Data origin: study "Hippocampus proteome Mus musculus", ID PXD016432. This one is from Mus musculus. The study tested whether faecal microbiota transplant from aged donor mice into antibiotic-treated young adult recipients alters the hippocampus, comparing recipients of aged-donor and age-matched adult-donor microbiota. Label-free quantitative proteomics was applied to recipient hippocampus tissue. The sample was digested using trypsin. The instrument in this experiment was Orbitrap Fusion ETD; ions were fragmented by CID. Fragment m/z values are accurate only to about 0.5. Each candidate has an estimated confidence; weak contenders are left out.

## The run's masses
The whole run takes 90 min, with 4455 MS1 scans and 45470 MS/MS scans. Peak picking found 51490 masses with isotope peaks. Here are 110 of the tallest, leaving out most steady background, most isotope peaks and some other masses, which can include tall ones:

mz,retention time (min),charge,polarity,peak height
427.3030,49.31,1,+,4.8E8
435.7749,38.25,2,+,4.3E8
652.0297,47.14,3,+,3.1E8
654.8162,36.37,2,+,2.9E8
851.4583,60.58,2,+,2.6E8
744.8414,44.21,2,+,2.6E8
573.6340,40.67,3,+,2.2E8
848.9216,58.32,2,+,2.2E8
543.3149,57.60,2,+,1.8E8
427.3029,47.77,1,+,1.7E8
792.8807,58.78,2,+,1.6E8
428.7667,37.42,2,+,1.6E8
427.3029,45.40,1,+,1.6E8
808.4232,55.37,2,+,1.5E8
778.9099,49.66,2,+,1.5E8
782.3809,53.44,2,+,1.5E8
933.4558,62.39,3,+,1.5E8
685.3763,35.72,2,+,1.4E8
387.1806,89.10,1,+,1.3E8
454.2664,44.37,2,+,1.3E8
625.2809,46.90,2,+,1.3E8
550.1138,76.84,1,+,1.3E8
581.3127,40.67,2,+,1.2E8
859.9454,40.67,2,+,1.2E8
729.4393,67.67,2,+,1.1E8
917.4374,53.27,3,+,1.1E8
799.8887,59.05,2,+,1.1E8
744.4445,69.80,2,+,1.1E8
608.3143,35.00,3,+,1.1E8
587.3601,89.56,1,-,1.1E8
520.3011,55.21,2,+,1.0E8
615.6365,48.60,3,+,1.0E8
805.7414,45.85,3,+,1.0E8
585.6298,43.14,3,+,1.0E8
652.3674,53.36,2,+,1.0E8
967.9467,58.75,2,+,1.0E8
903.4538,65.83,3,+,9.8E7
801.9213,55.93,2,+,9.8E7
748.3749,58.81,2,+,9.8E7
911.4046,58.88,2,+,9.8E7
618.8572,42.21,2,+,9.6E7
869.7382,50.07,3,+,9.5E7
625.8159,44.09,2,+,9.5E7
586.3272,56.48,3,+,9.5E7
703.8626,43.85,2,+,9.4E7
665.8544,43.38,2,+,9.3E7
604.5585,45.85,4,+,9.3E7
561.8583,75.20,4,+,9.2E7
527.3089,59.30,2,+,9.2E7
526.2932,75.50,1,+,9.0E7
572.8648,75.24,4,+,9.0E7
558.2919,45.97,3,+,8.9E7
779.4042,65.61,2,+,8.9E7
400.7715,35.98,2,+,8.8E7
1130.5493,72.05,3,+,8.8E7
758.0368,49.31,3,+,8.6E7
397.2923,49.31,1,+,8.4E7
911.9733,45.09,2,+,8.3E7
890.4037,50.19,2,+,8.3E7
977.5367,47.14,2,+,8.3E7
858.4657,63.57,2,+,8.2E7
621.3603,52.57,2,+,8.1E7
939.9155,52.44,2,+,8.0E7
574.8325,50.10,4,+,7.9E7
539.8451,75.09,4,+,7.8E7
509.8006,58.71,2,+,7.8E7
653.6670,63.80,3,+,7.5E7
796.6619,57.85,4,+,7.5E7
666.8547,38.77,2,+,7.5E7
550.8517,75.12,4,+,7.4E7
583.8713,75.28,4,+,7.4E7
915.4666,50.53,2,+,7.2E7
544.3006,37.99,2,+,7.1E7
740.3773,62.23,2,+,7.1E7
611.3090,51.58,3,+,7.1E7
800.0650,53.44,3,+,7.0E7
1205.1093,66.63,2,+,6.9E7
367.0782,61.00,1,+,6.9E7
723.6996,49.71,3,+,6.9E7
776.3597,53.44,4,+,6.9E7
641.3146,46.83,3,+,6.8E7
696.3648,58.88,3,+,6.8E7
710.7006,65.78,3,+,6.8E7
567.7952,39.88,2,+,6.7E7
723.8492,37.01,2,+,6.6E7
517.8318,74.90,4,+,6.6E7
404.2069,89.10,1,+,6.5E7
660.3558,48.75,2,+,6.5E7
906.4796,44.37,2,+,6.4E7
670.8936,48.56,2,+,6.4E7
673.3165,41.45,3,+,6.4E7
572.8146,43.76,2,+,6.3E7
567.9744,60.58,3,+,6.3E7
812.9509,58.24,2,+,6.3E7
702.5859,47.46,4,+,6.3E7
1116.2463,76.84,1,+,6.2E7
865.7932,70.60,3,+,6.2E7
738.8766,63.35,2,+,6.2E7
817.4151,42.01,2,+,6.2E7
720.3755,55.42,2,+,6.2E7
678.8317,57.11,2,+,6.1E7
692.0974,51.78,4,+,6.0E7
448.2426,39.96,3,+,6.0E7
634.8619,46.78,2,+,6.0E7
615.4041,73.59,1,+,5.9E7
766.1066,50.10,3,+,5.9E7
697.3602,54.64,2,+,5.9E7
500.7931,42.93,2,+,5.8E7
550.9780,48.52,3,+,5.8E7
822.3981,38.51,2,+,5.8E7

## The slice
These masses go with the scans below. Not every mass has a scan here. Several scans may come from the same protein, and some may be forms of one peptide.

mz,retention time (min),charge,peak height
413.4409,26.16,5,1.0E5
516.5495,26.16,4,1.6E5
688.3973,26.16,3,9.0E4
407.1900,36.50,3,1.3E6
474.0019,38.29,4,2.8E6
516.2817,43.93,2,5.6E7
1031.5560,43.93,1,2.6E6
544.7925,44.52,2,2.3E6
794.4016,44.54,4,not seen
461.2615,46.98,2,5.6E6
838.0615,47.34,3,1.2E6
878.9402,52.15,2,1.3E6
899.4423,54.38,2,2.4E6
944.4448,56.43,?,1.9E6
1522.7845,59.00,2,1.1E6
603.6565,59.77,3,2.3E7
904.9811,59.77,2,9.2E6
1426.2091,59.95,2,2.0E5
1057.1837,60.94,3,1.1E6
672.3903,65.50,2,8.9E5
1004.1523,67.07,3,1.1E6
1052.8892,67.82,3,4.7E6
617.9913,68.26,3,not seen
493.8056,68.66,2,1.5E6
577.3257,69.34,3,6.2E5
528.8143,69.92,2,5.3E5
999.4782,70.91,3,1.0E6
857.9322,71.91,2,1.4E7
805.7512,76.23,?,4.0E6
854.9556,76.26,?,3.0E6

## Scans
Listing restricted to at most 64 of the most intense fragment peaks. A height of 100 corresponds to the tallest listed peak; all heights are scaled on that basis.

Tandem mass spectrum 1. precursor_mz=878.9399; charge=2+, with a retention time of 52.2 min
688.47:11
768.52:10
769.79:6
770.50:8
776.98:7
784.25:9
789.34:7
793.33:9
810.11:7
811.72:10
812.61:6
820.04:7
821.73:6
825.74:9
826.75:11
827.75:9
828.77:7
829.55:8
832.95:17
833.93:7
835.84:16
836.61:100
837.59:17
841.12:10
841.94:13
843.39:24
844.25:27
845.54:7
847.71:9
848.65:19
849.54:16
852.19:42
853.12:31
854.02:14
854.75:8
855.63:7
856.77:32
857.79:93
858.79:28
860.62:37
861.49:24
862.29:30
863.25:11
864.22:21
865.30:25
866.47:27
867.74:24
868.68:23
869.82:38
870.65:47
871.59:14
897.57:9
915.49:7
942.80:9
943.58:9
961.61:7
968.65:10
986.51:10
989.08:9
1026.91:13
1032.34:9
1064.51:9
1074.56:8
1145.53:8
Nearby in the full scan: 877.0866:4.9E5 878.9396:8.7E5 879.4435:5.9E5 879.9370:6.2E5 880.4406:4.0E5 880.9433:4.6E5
Peak identities: none
Proposed peptide: unassigned

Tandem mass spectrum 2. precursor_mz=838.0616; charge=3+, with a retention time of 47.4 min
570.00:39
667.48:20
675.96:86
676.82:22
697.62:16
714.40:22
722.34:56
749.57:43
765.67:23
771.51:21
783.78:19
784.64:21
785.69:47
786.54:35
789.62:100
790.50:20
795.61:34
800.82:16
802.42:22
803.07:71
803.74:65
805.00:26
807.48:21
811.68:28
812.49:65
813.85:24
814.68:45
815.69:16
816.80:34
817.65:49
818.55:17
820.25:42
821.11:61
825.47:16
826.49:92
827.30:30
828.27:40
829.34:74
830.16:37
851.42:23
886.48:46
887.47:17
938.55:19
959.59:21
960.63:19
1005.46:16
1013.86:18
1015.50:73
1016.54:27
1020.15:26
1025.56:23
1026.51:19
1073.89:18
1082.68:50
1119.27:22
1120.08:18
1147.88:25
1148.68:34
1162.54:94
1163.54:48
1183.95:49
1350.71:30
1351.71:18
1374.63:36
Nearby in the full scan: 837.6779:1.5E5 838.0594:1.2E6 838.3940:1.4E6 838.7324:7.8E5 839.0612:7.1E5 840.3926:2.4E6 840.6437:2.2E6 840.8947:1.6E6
Peak identities: 714.40 (y6); 851.42 (y7); 938.55 (y8); 1025.56 (y9); 570.00 (y10²⁺); 1350.71 (y12); 675.96 (y12²⁺); 749.57 (y13²⁺); 813.85 (y14²⁺); 1020.15 (y18²⁺); 771.51 (b6); 886.48 (b7); 1015.50 (b8); 1162.54 (b9); 1374.63 (b11); 1013.86 (b17²⁺); 1082.68 (b18²⁺); 722.34 (b18³⁺); 1147.88 (b19²⁺); 1183.95 (b20²⁺); 789.62 (b20³⁺); 887.47 (b7 13C); 1016.54 (b8 13C); 1026.51 (y9 13C); 1163.54 (b9 13C); 1351.71 (y12 13C)
Proposed peptide: (+57.02)-LRFPAEDEFPDLSSHNNHMAK
ID confidence: 0.45
Lower-ranked matches: LRFPAE(+57.02)DEFPDLSSHNNHMAK (0.05)

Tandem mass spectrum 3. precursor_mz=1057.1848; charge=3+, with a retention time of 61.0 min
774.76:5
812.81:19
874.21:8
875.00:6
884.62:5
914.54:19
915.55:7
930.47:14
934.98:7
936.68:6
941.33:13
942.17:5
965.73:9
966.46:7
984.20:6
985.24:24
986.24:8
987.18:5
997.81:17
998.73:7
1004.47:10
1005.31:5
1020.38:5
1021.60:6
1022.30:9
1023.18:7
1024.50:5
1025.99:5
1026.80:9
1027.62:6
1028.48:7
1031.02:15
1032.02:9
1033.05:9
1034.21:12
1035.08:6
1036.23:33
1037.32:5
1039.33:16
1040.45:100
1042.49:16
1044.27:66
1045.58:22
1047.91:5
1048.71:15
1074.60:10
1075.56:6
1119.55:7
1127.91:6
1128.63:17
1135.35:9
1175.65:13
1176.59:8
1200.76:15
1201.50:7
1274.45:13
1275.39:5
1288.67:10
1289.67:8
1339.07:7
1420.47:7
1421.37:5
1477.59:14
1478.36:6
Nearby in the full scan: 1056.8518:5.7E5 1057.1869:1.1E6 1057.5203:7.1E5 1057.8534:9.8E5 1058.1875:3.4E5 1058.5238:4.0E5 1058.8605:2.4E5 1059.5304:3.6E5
Peak identities: 914.54 (y9); 1074.60 (y10); 1175.65 (y11); 1288.67 (y12); 985.24 (y18²⁺); 1042.49 (y19²⁺); 1477.59 (y25²⁺); 1201.50 (b9); 941.33 (b15²⁺); 1048.71 (b17²⁺); 1128.63 (b18²⁺); 915.55 (y9 13C); 1075.56 (y10 13C); 1176.59 (y11 13C); 1289.67 (y12 13C)
Proposed peptide: SKNYEFMWN(+0.98)PHLGYILTC(+57.02)PSNLGTGLR
ID confidence: 0.85
Lower-ranked matches: SKN(+0.98)YEFMWNPHLGYILTC(+57.02)PSNLGTGLR (0.10)

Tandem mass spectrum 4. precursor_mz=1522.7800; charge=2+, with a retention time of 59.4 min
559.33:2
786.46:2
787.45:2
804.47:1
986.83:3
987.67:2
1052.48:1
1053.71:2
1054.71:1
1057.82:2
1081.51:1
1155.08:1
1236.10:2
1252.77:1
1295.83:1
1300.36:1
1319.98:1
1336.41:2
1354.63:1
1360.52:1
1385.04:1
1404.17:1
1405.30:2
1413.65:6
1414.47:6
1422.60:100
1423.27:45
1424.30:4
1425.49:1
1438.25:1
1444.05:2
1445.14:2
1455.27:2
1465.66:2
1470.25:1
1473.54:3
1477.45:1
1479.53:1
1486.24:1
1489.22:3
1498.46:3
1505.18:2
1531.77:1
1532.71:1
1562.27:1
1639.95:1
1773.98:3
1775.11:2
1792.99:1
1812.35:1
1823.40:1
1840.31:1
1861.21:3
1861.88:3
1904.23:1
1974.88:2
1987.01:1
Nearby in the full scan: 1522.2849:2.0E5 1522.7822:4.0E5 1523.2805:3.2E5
Peak identities: 559.33 (y5); 1861.88 (y18); 1422.60 (y28²⁺); 1987.01 (b20); 1413.65 (y28-H2O²⁺)
Proposed peptide: TVPPAVTGVTFLSGGQSEEEASIN(+0.98)LNAINK
ID confidence: 0.30
Lower-ranked matches: TVPPAVTGVTFLSGGQSEEEASINLNAINK selected as M+1 (0.20); TVPPAVTGVTFLSGGQ(+0.98)SEEEASINLNAINK (0.15); TVPPAVTGVTFLSGGQSEEEASINLN(+0.98)AINK (0.10)

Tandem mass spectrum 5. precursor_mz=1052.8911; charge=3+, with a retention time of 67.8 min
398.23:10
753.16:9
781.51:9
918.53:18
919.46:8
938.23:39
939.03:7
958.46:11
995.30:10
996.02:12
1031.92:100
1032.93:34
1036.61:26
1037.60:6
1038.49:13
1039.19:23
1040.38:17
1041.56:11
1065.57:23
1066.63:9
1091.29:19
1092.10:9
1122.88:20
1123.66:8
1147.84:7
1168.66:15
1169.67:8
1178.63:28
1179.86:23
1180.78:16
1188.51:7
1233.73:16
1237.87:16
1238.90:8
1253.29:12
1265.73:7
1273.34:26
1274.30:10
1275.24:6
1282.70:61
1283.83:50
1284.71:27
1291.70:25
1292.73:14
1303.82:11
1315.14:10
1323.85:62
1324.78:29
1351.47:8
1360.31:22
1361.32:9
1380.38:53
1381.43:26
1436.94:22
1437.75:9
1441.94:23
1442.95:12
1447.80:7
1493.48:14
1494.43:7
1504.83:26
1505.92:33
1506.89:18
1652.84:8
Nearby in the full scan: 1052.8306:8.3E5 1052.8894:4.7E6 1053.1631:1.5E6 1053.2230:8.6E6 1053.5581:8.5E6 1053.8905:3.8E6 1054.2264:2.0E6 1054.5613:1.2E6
Peak identities: 1652.84 (y15); 1291.70 (b13); 1504.83 (b16); 753.16 (b16²⁺); 398.23 (y4-H2O); 1292.73 (b13 13C)
Proposed peptide: FDGVLGMGFPAQAVGGVTPVFDHILSQGVLK
ID confidence: 0.50

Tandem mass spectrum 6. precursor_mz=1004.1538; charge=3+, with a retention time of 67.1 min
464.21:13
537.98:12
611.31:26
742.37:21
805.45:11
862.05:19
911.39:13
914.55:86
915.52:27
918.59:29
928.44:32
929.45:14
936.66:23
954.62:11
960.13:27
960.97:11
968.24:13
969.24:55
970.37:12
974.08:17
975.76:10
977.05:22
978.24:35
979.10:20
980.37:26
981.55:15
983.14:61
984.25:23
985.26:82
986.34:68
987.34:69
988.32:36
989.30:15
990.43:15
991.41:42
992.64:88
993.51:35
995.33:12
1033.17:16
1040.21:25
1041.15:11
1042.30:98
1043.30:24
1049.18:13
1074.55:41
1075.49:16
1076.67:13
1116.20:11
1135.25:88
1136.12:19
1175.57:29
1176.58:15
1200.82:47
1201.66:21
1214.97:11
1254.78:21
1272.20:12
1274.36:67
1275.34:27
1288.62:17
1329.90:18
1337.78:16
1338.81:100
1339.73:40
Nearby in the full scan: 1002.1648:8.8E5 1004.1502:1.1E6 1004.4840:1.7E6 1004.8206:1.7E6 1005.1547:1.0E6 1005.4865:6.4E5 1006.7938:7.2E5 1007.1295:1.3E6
Compared with scan 3, the neutral mass is about 159.09 Da lighter. Recurring here: that scan's y9, y10, y11, y12, y18²⁺ and y19²⁺. Moved by the same mass, divided by the ion's charge: scan 3's b15²⁺ to 862.05 (b13²⁺ here), b17²⁺ to 969.24 (b15²⁺ here), b18²⁺ to 1049.18 (b16²⁺ here).
Peak identities: 914.55 (y9); 1074.55 (y10); 537.98 (y10²⁺); 1175.57 (y11); 1288.62 (y12); 936.66 (y17²⁺); 985.26 (y18²⁺); 1042.30 (y19²⁺); 1135.25 (y20²⁺); 1200.82 (y21²⁺); 1274.36 (y22²⁺); 1338.81 (y23²⁺); 464.21 (b3); 611.31 (b4); 742.37 (b5); 928.44 (b6); 805.45 (b12²⁺); 862.05 (b13²⁺); 918.59 (b14²⁺); 969.24 (b15²⁺); 1049.18 (b16²⁺); 1254.78 (b20²⁺); 1033.17 (y19-H2O²⁺); 911.39 (b6-NH3); 960.13 (b15-H2O²⁺); 1040.21 (b16-H2O²⁺); 915.52 (y9 13C); 929.45 (b6 13C); 1075.49 (y10 13C); 1176.58 (y11 13C)
Proposed peptide: (+57.02)-NYEFMWNPHLGYILTC(+57.02)PSNLGTGLR
ID confidence: 0.70

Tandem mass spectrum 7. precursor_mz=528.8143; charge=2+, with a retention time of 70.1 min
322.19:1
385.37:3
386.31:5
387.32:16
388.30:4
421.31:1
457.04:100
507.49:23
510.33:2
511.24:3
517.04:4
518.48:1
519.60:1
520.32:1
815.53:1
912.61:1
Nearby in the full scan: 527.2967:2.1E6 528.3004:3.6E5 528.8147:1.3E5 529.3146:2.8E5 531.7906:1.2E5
Peak identities: 421.31 (y3); 457.04 (y8²⁺)
Proposed peptide: (+43.01)-TPPLALVFR
ID confidence: 0.90

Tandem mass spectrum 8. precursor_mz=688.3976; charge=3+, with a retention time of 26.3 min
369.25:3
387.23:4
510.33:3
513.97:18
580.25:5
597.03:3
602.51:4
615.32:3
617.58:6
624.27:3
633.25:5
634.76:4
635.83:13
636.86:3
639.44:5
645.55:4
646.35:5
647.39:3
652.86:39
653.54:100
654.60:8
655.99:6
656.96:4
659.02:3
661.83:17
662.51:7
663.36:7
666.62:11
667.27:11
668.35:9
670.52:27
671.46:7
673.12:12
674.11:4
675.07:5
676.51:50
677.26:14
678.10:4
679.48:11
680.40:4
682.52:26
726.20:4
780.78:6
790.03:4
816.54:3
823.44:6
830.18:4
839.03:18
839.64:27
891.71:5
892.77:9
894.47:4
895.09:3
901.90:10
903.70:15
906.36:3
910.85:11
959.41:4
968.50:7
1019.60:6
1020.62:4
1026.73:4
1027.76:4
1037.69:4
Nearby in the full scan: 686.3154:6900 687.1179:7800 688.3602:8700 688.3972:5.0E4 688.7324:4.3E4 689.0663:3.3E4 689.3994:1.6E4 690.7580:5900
Peak identities: 816.54 (y7); 1026.73 (y9); 513.97 (y9²⁺); 661.83 (y12²⁺); 839.03 (y15²⁺); 903.70 (y16²⁺); 387.23 (b3); 1037.69 (b9); 675.07 (b12²⁺); 910.85 (b16²⁺); 652.86 (y12-H2O²⁺); 682.52 (parent-H2O³⁺)
Proposed peptide: EKEPEKPAKPLTTEKLPK
ID confidence: 0.99

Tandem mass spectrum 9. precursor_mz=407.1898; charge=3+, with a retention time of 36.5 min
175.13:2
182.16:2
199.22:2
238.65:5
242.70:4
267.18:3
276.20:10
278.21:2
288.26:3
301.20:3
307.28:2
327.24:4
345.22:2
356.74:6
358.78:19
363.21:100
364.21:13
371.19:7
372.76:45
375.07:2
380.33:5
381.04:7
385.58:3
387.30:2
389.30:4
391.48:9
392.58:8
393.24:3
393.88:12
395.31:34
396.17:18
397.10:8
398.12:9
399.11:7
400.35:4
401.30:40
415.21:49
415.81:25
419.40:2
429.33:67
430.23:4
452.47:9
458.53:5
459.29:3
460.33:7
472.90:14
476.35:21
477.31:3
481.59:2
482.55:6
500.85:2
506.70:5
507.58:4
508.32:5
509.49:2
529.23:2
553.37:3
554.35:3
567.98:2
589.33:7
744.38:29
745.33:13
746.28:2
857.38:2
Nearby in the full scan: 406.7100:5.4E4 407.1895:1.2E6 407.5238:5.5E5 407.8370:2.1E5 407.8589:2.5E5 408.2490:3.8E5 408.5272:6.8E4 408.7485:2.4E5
Peak identities: 744.38 (y6); 372.76 (y6²⁺); 476.35 (b4); 363.21 (y3 or b3); 429.33 (y7²⁺ or b7²⁺); 401.30 (parent-H2O³⁺); 477.31 (b4 13C); 745.33 (y6 13C)
Proposed peptide: SQFLDHEDTK
ID confidence: 0.25

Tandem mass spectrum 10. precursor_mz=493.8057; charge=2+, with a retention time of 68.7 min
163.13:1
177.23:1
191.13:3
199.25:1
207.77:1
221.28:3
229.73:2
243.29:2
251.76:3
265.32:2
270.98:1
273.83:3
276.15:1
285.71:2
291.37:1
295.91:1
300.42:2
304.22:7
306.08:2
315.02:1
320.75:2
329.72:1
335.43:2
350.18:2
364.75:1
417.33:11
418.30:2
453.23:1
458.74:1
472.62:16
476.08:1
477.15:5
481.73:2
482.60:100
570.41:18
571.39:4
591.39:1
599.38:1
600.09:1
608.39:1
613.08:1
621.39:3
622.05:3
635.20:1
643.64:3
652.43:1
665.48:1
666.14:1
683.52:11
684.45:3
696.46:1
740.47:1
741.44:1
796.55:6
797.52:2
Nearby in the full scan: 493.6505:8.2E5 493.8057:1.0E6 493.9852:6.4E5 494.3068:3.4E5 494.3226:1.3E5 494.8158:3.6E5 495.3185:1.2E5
Peak identities: 570.41 (y5); 683.52 (y6); 796.55 (y7); 191.13 (b1); 304.22 (b2); 417.33 (b3); 418.30 (b3 13C); 571.39 (y5 13C); 684.45 (y6 13C); 797.52 (y7 13C)
Proposed peptide: (+43.01)-FIIPNIVK
ID confidence: 0.85

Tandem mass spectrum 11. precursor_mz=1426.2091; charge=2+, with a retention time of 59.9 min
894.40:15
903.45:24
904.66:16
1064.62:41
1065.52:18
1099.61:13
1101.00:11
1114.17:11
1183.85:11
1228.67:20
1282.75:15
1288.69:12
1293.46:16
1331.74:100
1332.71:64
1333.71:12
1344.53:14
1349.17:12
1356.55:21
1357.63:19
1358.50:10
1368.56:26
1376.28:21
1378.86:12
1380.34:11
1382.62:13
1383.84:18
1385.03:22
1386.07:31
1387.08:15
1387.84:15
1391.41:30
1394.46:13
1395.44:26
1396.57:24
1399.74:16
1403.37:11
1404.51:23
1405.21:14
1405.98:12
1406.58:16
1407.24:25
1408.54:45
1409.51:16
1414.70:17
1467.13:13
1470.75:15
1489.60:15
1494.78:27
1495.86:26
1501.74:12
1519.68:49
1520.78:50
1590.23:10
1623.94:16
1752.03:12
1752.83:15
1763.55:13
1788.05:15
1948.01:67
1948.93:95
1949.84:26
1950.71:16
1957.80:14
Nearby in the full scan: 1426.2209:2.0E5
Peak identities: 894.40 (y8); 1064.62 (y10); 1331.74 (y13); 1494.78 (y14); 1623.94 (y15); 1752.83 (y16); 1948.93 (y18); 1183.85 (y22²⁺); 903.45 (b9); 1099.61 (b11); 1228.67 (b12); 1520.78 (b14); 1788.05 (b17); 1065.52 (y10 13C); 1332.71 (y13 13C); 1495.86 (y14 13C); 1949.84 (y18 13C)
Proposed peptide: VSGELFAQAPVEQ(+0.98)YPGIAVETVTDSSR
ID confidence: 0.55
Lower-ranked matches: VSGELFAQAPVEQYPGIAVETVTDSSR selected as M+1 (0.15)

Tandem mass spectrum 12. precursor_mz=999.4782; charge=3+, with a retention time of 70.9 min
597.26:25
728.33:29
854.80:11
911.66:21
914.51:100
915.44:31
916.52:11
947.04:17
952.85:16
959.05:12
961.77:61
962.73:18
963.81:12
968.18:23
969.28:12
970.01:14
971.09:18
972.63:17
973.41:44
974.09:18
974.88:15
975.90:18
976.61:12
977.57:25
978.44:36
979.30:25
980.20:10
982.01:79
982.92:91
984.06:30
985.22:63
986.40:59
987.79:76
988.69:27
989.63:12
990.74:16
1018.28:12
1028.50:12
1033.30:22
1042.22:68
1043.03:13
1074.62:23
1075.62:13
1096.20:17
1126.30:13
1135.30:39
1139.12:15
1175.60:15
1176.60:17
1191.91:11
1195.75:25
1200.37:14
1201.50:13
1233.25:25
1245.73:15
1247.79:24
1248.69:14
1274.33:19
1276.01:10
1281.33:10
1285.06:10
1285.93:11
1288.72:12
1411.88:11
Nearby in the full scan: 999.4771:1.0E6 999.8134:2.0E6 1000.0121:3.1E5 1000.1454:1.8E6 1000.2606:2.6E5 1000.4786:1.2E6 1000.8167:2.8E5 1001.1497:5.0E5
Compared with scan 3, the neutral mass is about 173.12 Da lighter. The peaks in common include scan 3's y9, y10, y11, y12 and y18²⁺. Moved by the same mass, divided by the ion's charge: scan 3's b9 to 1028.50 (b7 here), b17²⁺ to 961.77 (b15²⁺ here).
Peak identities: 914.51 (y9); 1074.62 (y10); 1175.60 (y11); 1288.72 (y12); 985.22 (y18²⁺); 1135.30 (y20²⁺); 1274.33 (y22²⁺); 597.26 (b4); 728.33 (b5); 1028.50 (b7); 911.66 (b14²⁺); 961.77 (b15²⁺); 1247.79 (b20²⁺); 1411.88 (b24²⁺); 1042.22 (y19²⁺ or b16²⁺); 915.44 (y9 13C); 1075.62 (y10 13C)
Proposed peptide: (+43.01)-NYEFMWNPHLGYILTC(+57.02)PSNLGTGLR
ID confidence: 0.85

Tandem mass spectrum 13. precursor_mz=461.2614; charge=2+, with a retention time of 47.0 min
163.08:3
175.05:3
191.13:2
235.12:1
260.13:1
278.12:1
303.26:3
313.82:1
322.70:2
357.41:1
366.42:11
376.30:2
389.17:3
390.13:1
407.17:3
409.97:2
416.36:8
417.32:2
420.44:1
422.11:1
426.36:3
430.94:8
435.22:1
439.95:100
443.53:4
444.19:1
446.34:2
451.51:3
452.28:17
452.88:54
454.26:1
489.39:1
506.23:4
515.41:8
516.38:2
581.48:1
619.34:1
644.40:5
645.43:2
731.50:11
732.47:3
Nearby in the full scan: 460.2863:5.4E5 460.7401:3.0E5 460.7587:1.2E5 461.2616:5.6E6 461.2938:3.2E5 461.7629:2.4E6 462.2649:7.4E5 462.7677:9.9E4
Peak identities: 175.05 (y1); 303.26 (y2); 416.36 (y3); 515.41 (y4); 644.40 (y5); 731.50 (y6); 366.42 (y6²⁺); 191.13 (b1); 407.17 (b3); 506.23 (b4); 389.17 (b3-H2O); 163.08 (a1); 452.28 (parent-H2O²⁺); 417.32 (y3 13C); 516.38 (y4 13C); 645.43 (y5 13C); 732.47 (y6 13C)
Proposed peptide: (+43.01)-FSEVLKR
ID confidence: 0.85

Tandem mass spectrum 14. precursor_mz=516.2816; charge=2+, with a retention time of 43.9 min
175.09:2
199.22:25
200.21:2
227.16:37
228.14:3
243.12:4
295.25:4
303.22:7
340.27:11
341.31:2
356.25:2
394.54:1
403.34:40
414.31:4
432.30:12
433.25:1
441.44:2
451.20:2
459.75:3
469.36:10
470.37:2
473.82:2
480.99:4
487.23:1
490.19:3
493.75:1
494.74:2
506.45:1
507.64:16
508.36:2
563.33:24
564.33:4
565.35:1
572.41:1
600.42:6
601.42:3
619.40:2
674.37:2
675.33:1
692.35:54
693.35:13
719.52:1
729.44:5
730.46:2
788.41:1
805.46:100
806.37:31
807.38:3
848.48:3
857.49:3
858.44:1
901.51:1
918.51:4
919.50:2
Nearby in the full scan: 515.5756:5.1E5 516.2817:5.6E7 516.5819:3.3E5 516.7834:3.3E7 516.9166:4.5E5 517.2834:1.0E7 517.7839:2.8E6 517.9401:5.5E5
Peak identities: 303.22 (y2); 432.30 (y3); 563.33 (y4); 692.35 (y5); 805.46 (y6); 403.34 (y6²⁺); 918.51 (y7); 459.75 (y7²⁺); 227.16 (b2); 340.27 (b3); 469.36 (b4); 600.42 (b5); 729.44 (b6); 857.49 (b7); 414.31 (y3-H2O); 674.37 (y5-H2O); 199.22 (a2); 441.44 (a4); 507.64 (parent-H2O²⁺); 433.25 (y3 13C); 470.37 (b4 13C); 564.33 (y4 13C); 601.42 (b5 13C); 693.35 (y5 13C); 730.46 (b6 13C); 806.37 (y6 13C); 858.44 (b7 13C); 919.50 (y7 13C)
Proposed peptide: LLIEMEQR
ID confidence: 0.99

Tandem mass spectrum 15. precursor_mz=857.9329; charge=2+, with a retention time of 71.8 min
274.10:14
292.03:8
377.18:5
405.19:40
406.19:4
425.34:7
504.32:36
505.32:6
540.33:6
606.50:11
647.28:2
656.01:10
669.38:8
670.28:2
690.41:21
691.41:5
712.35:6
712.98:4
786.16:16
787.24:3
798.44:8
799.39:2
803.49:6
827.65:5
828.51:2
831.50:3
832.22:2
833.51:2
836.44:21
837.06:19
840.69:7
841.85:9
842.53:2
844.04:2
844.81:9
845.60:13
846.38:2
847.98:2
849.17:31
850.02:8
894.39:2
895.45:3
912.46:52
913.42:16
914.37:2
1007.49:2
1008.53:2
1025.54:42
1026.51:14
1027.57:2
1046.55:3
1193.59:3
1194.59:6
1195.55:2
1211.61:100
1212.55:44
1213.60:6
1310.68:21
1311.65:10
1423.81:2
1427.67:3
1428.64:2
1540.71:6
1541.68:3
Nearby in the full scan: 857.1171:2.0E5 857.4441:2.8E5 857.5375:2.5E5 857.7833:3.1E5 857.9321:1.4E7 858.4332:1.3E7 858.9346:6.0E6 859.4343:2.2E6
Peak identities: 425.34 (y3); 540.33 (y4); 669.38 (y5); 798.44 (y6); 912.46 (y7); 1025.54 (y8); 1211.61 (y9); 606.50 (y9²⁺); 1310.68 (y10); 656.01 (y10²⁺); 1423.81 (y11); 712.35 (y11²⁺); 786.16 (y12²⁺); 292.03 (b2); 405.19 (b3); 504.32 (b4); 690.41 (b5); 803.49 (b6); 1046.55 (b8); 1427.67 (b11); 1540.71 (b12); 894.39 (y7-H2O); 895.45 (y7-NH3); 1007.49 (y8-H2O); 1008.53 (y8-NH3); 1193.59 (y9-H2O); 1194.59 (y9-NH3); 274.10 (b2-H2O); 377.18 (a3); 849.17 (parent-H2O²⁺); 406.19 (b3 13C); 505.32 (b4 13C); 670.28 (y5 13C); 691.41 (b5 13C); 799.39 (y6 13C); 913.42 (y7 13C); 1026.51 (y8 13C); 1195.55 (y9-NH3 13C); 1212.55 (y9 13C); 1311.65 (y10 13C); 1428.64 (b11 13C); 1541.68 (b12 13C)
Proposed peptide: (+43.01)-TFLVWINEEDHLR
ID confidence: 0.90

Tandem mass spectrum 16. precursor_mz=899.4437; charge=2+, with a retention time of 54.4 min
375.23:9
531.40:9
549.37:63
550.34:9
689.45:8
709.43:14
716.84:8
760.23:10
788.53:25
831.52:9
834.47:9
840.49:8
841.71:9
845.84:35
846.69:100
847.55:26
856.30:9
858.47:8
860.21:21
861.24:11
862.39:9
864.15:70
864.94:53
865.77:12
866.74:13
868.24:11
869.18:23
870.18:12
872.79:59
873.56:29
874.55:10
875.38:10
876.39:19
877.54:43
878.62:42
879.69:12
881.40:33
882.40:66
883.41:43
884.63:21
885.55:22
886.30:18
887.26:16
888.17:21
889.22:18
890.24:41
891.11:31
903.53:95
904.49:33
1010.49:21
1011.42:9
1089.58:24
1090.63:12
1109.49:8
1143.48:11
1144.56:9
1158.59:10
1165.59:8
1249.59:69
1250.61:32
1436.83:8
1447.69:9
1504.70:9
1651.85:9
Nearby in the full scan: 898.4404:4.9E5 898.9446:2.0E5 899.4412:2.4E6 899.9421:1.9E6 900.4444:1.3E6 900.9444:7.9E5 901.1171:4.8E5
Peak identities: 549.37 (y5); 709.43 (y6); 1010.49 (y8); 1109.49 (y9); 689.45 (b5); 788.53 (b6); 903.53 (b7); 1089.58 (b8); 1249.59 (b9); 1447.69 (b11); 1504.70 (b12); 1651.85 (b13); 531.40 (y5-H2O); 885.55 (b7-H2O); 890.24 (parent-H2O²⁺); 550.34 (y5 13C); 904.49 (b7 13C); 1011.42 (y8 13C); 1090.63 (b8 13C); 1250.61 (b9 13C)
Proposed peptide: (+57.02)-RSIQFVDWC(+57.02)PTGFK
ID confidence: 0.50

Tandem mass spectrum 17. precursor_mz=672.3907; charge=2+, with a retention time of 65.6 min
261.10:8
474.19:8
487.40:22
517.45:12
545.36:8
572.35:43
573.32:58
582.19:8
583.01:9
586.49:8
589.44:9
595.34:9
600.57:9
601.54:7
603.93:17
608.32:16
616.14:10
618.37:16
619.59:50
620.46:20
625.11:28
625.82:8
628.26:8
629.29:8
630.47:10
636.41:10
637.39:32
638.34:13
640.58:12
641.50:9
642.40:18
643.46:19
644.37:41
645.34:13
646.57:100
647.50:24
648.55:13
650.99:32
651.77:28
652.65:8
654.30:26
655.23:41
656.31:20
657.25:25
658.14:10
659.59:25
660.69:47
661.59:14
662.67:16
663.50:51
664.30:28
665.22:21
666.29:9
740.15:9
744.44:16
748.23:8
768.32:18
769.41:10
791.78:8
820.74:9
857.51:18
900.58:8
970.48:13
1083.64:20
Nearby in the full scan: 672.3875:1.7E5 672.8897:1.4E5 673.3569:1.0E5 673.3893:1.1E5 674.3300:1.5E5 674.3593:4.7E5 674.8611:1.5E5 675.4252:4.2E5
Peak identities: 261.10 (y2); 487.40 (y4); 600.57 (y5); 900.58 (y8); 744.44 (b7); 857.51 (b8); 970.48 (b9); 1083.64 (b10); 628.26 (b6-NH3); 663.50 (parent-H2O²⁺)
Proposed peptide: (+43.01)-AVMVSNVLLINK
ID confidence: 0.35

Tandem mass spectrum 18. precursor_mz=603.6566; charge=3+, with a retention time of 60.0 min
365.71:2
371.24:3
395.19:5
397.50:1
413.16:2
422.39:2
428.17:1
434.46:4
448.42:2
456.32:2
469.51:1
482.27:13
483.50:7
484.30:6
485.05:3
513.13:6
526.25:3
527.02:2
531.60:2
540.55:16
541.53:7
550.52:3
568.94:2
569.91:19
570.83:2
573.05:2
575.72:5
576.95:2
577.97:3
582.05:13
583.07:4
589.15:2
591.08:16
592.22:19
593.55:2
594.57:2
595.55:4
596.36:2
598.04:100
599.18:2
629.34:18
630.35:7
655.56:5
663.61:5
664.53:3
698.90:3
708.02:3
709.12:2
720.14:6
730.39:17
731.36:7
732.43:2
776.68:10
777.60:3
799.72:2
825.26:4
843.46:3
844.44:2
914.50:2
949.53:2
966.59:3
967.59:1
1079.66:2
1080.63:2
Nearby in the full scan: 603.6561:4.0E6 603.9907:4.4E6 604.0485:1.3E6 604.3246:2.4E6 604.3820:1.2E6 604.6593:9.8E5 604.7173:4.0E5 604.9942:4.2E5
Peak identities: 395.19 (y3); 482.27 (y4); 629.34 (y5); 730.39 (y6); 365.71 (y6²⁺); 843.46 (y7); 914.50 (y8); 663.61 (y11²⁺); 720.14 (y12²⁺); 776.68 (y13²⁺); 371.24 (b3); 448.42 (b7²⁺); 966.59 (b8); 1079.66 (b9); 540.55 (b9²⁺); 591.08 (b10²⁺); 708.02 (b12²⁺); 582.05 (b10-H2O²⁺); 598.04 (parent-H2O³⁺); 630.35 (y5 13C); 731.36 (y6 13C); 844.44 (y7 13C); 967.59 (b8 13C)
Proposed peptide: C(+57.02)PLLKPWALTFSYGR
ID confidence: 0.99

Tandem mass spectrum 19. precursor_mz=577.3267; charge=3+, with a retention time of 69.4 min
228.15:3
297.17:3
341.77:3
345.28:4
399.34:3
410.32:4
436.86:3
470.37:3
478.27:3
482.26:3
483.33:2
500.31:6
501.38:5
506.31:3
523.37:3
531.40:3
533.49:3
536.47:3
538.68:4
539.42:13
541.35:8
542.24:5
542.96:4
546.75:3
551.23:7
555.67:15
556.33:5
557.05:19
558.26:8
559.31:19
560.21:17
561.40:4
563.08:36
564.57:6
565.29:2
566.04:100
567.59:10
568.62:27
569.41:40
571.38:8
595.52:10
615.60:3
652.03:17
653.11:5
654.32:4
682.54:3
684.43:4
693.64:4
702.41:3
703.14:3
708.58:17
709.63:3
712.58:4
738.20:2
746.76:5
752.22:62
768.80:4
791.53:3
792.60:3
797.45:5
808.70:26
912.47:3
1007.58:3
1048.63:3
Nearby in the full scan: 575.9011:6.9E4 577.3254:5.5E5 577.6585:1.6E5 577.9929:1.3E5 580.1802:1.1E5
Peak identities: 345.28 (y3); 482.26 (y4); 569.41 (y5); 682.54 (y6); 797.45 (y7); 470.37 (y9²⁺); 595.52 (y11²⁺); 652.03 (y12²⁺); 708.58 (y13²⁺); 752.22 (y14²⁺); 808.70 (y15²⁺); 228.15 (b2); 541.35 (b5); 791.53 (b7); 1048.63 (b10); 693.64 (b13²⁺); 297.17 (b3-H2O); 410.32 (b4-H2O); 523.37 (b5-H2O); 571.38 (parent-H2O³⁺)
Proposed peptide: (+43.01)-ALSLLLHAADISHPTK
ID confidence: 0.85

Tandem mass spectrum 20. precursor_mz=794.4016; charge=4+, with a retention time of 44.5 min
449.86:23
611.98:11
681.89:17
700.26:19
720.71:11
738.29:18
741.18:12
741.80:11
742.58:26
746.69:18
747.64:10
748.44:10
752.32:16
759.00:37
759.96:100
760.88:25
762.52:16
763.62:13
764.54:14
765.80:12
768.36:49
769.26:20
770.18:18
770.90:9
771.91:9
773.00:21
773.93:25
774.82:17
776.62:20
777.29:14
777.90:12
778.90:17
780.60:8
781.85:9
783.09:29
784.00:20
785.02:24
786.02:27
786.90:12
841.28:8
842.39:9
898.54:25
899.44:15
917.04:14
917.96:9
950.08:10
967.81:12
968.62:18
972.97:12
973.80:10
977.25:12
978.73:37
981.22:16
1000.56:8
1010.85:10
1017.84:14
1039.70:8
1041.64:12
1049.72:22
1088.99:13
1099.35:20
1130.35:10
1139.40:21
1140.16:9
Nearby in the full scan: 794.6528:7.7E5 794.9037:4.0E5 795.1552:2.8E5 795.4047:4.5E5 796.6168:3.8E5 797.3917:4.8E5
Peak identities: 785.02 (y14²⁺); 977.25 (y18²⁺); 1041.64 (y19²⁺); 611.98 (b10²⁺); 1139.40 (b20²⁺); 759.96 (b20³⁺)
Proposed peptide: ALSDH(+57.02)HVYLEGTLLKPNMVTPGHAC(+57.02)TQK
ID confidence: 0.10
Lower-ranked matches: ALSDHH(+57.02)VYLEGTLLKPNMVTPGHAC(+57.02)TQK (0.10); (+57.02)-ALSDHHVYLEGTLLKPNMVTPGHAC(+57.02)TQK (0.10)

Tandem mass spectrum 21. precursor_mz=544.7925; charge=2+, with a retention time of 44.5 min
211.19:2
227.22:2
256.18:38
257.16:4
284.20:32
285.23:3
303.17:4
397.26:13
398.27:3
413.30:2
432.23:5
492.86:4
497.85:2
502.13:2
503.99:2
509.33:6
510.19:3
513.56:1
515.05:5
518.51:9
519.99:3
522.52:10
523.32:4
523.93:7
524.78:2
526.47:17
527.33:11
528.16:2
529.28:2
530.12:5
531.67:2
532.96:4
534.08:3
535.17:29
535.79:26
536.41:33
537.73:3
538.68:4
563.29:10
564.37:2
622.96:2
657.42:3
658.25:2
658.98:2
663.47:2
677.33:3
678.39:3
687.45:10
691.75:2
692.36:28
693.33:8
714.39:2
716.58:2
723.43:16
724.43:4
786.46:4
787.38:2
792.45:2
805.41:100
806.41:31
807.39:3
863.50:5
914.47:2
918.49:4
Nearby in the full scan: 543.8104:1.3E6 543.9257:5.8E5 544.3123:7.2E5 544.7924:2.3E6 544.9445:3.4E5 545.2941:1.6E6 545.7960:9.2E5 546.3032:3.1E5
Relative to scan 14, this peptide measures about 57.02 Da heavier. Recurring here: that scan's y2, y3, y4, y5, y6 and y7. Moved by the same mass: scan 14's b2 to 284.20, b3 to 397.26, b4 to 526.47, b5 to 657.42, b6 to 786.46.
Peak identities: 303.17 (y2); 432.23 (y3); 563.29 (y4); 692.36 (y5); 805.41 (y6); 918.49 (y7); 284.20 (b2); 397.26 (b3); 526.47 (b4); 657.42 (b5); 786.46 (b6); 914.47 (b7); 256.18 (a2); 535.79 (parent-H2O²⁺); 398.27 (b3 13C); 564.37 (y4 13C); 693.33 (y5 13C); 806.41 (y6 13C)
Proposed peptide: (+57.02)-LLIEMEQR
ID confidence: 0.85

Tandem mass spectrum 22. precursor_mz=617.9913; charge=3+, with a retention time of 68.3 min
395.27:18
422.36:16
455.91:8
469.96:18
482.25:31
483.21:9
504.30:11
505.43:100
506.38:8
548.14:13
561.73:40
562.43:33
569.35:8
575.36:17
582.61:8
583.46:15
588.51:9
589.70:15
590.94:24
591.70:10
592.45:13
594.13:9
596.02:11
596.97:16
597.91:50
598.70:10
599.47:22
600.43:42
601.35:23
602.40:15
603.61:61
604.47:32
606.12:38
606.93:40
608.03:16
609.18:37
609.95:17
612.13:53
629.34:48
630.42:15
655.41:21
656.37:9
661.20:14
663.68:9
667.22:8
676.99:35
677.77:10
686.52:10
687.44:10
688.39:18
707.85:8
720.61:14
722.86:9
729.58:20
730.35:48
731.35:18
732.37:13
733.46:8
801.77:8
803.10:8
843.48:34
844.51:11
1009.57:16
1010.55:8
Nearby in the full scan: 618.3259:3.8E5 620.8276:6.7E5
Relative to scan 18, this peptide measures about 43.00 Da heavier. The peaks in common include scan 18's y3, y4, y5, y6, y7 and y11²⁺. Moved by the same mass, divided by the ion's charge: that scan's b7²⁺ to 469.96, b8 to 1009.57, b9²⁺ to 561.73, b12²⁺ to 729.58.
Peak identities: 395.27 (y3); 482.25 (y4); 629.34 (y5); 730.35 (y6); 843.48 (y7); 422.36 (y7²⁺); 599.47 (y10²⁺); 663.68 (y11²⁺); 655.41 (b5); 469.96 (b7²⁺); 1009.57 (b8); 505.43 (b8²⁺); 561.73 (b9²⁺); 729.58 (b12²⁺); 801.77 (b13-H2O²⁺); 483.21 (y4 13C); 630.42 (y5 13C); 656.37 (b5 13C); 731.35 (y6 13C); 844.51 (y7 13C); 1010.55 (b8 13C)
Proposed peptide: (+43.01)-C(+57.02)PLLKPWALTFSYGR
ID confidence: 0.70

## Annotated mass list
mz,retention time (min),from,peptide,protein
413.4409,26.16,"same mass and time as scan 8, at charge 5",EKEPEKPAKPLTTEKLPK,Smap1
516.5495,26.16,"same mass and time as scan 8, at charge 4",EKEPEKPAKPLTTEKLPK,Smap1
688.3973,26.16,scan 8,EKEPEKPAKPLTTEKLPK,Smap1
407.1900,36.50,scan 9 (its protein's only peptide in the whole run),SQFLDHEDTK (only a guess),"Ankrd11, if the peptide is right (rests on one peptide)"
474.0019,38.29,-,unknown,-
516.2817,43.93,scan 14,LLIEMEQR,Ckb
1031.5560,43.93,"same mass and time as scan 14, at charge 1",LLIEMEQR,Ckb
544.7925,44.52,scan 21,(+57.02)-LLIEMEQR,Ckb
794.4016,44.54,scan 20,ALSDH(+57.02)HVYLEGTLLKPNMVTPGHAC(+57.02)TQK (only a guess),"Aldoa, if the peptide is right"
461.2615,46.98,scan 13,(+43.01)-FSEVLKR,Ckb
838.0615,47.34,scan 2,(+57.02)-LRFPAEDEFPDLSSHNNHMAK (only a guess),"Ckb, if the peptide is right"
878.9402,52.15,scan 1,unknown,-
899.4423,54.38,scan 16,(+57.02)-RSIQFVDWC(+57.02)PTGFK (only a guess),"Tuba1b (or a close relative), if the peptide is right"
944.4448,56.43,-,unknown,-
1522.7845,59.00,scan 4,TVPPAVTGVTFLSGGQSEEEASIN(+0.98)LNAINK (only a guess),"Aldoa, if the peptide is right"
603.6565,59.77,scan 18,C(+57.02)PLLKPWALTFSYGR,Aldoa
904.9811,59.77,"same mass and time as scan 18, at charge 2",C(+57.02)PLLKPWALTFSYGR,Aldoa
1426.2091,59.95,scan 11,VSGELFAQAPVEQ(+0.98)YPGIAVETVTDSSR (uncertain),"Necap1, if the peptide is right"
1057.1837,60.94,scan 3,SKNYEFMWN(+0.98)PHLGYILTC(+57.02)PSNLGTGLR (site uncertain),Ckb
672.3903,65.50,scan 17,(+43.01)-AVMVSNVLLINK (only a guess),"Gda, if the peptide is right"
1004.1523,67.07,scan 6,(+57.02)-NYEFMWNPHLGYILTC(+57.02)PSNLGTGLR (uncertain),"Ckb, if the peptide is right"
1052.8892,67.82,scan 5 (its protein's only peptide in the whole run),FDGVLGMGFPAQAVGGVTPVFDHILSQGVLK (only a guess),"Ren1 (or a close relative), if the peptide is right (rests on one peptide)"
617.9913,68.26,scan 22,(+43.01)-C(+57.02)PLLKPWALTFSYGR (uncertain),"Aldoa, if the peptide is right"
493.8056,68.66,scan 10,(+43.01)-FIIPNIVK,Ldha
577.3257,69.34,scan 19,(+43.01)-ALSLLLHAADISHPTK,Pde1b
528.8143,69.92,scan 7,(+43.01)-TPPLALVFR,Gda
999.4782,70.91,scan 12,(+43.01)-NYEFMWNPHLGYILTC(+57.02)PSNLGTGLR,Ckb
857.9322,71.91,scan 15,(+43.01)-TFLVWINEEDHLR,Ckb
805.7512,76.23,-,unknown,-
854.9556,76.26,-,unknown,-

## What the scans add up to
- Scans 3, 12, 13, 14, 15 and 21: 5 peptides of Creatine kinase B-type (Ckb, Q04447). These scans cover residues 224-236, 266-292, 308-314 and 359-366 of its 381 residues. Scans 2 and 6 may belong here too.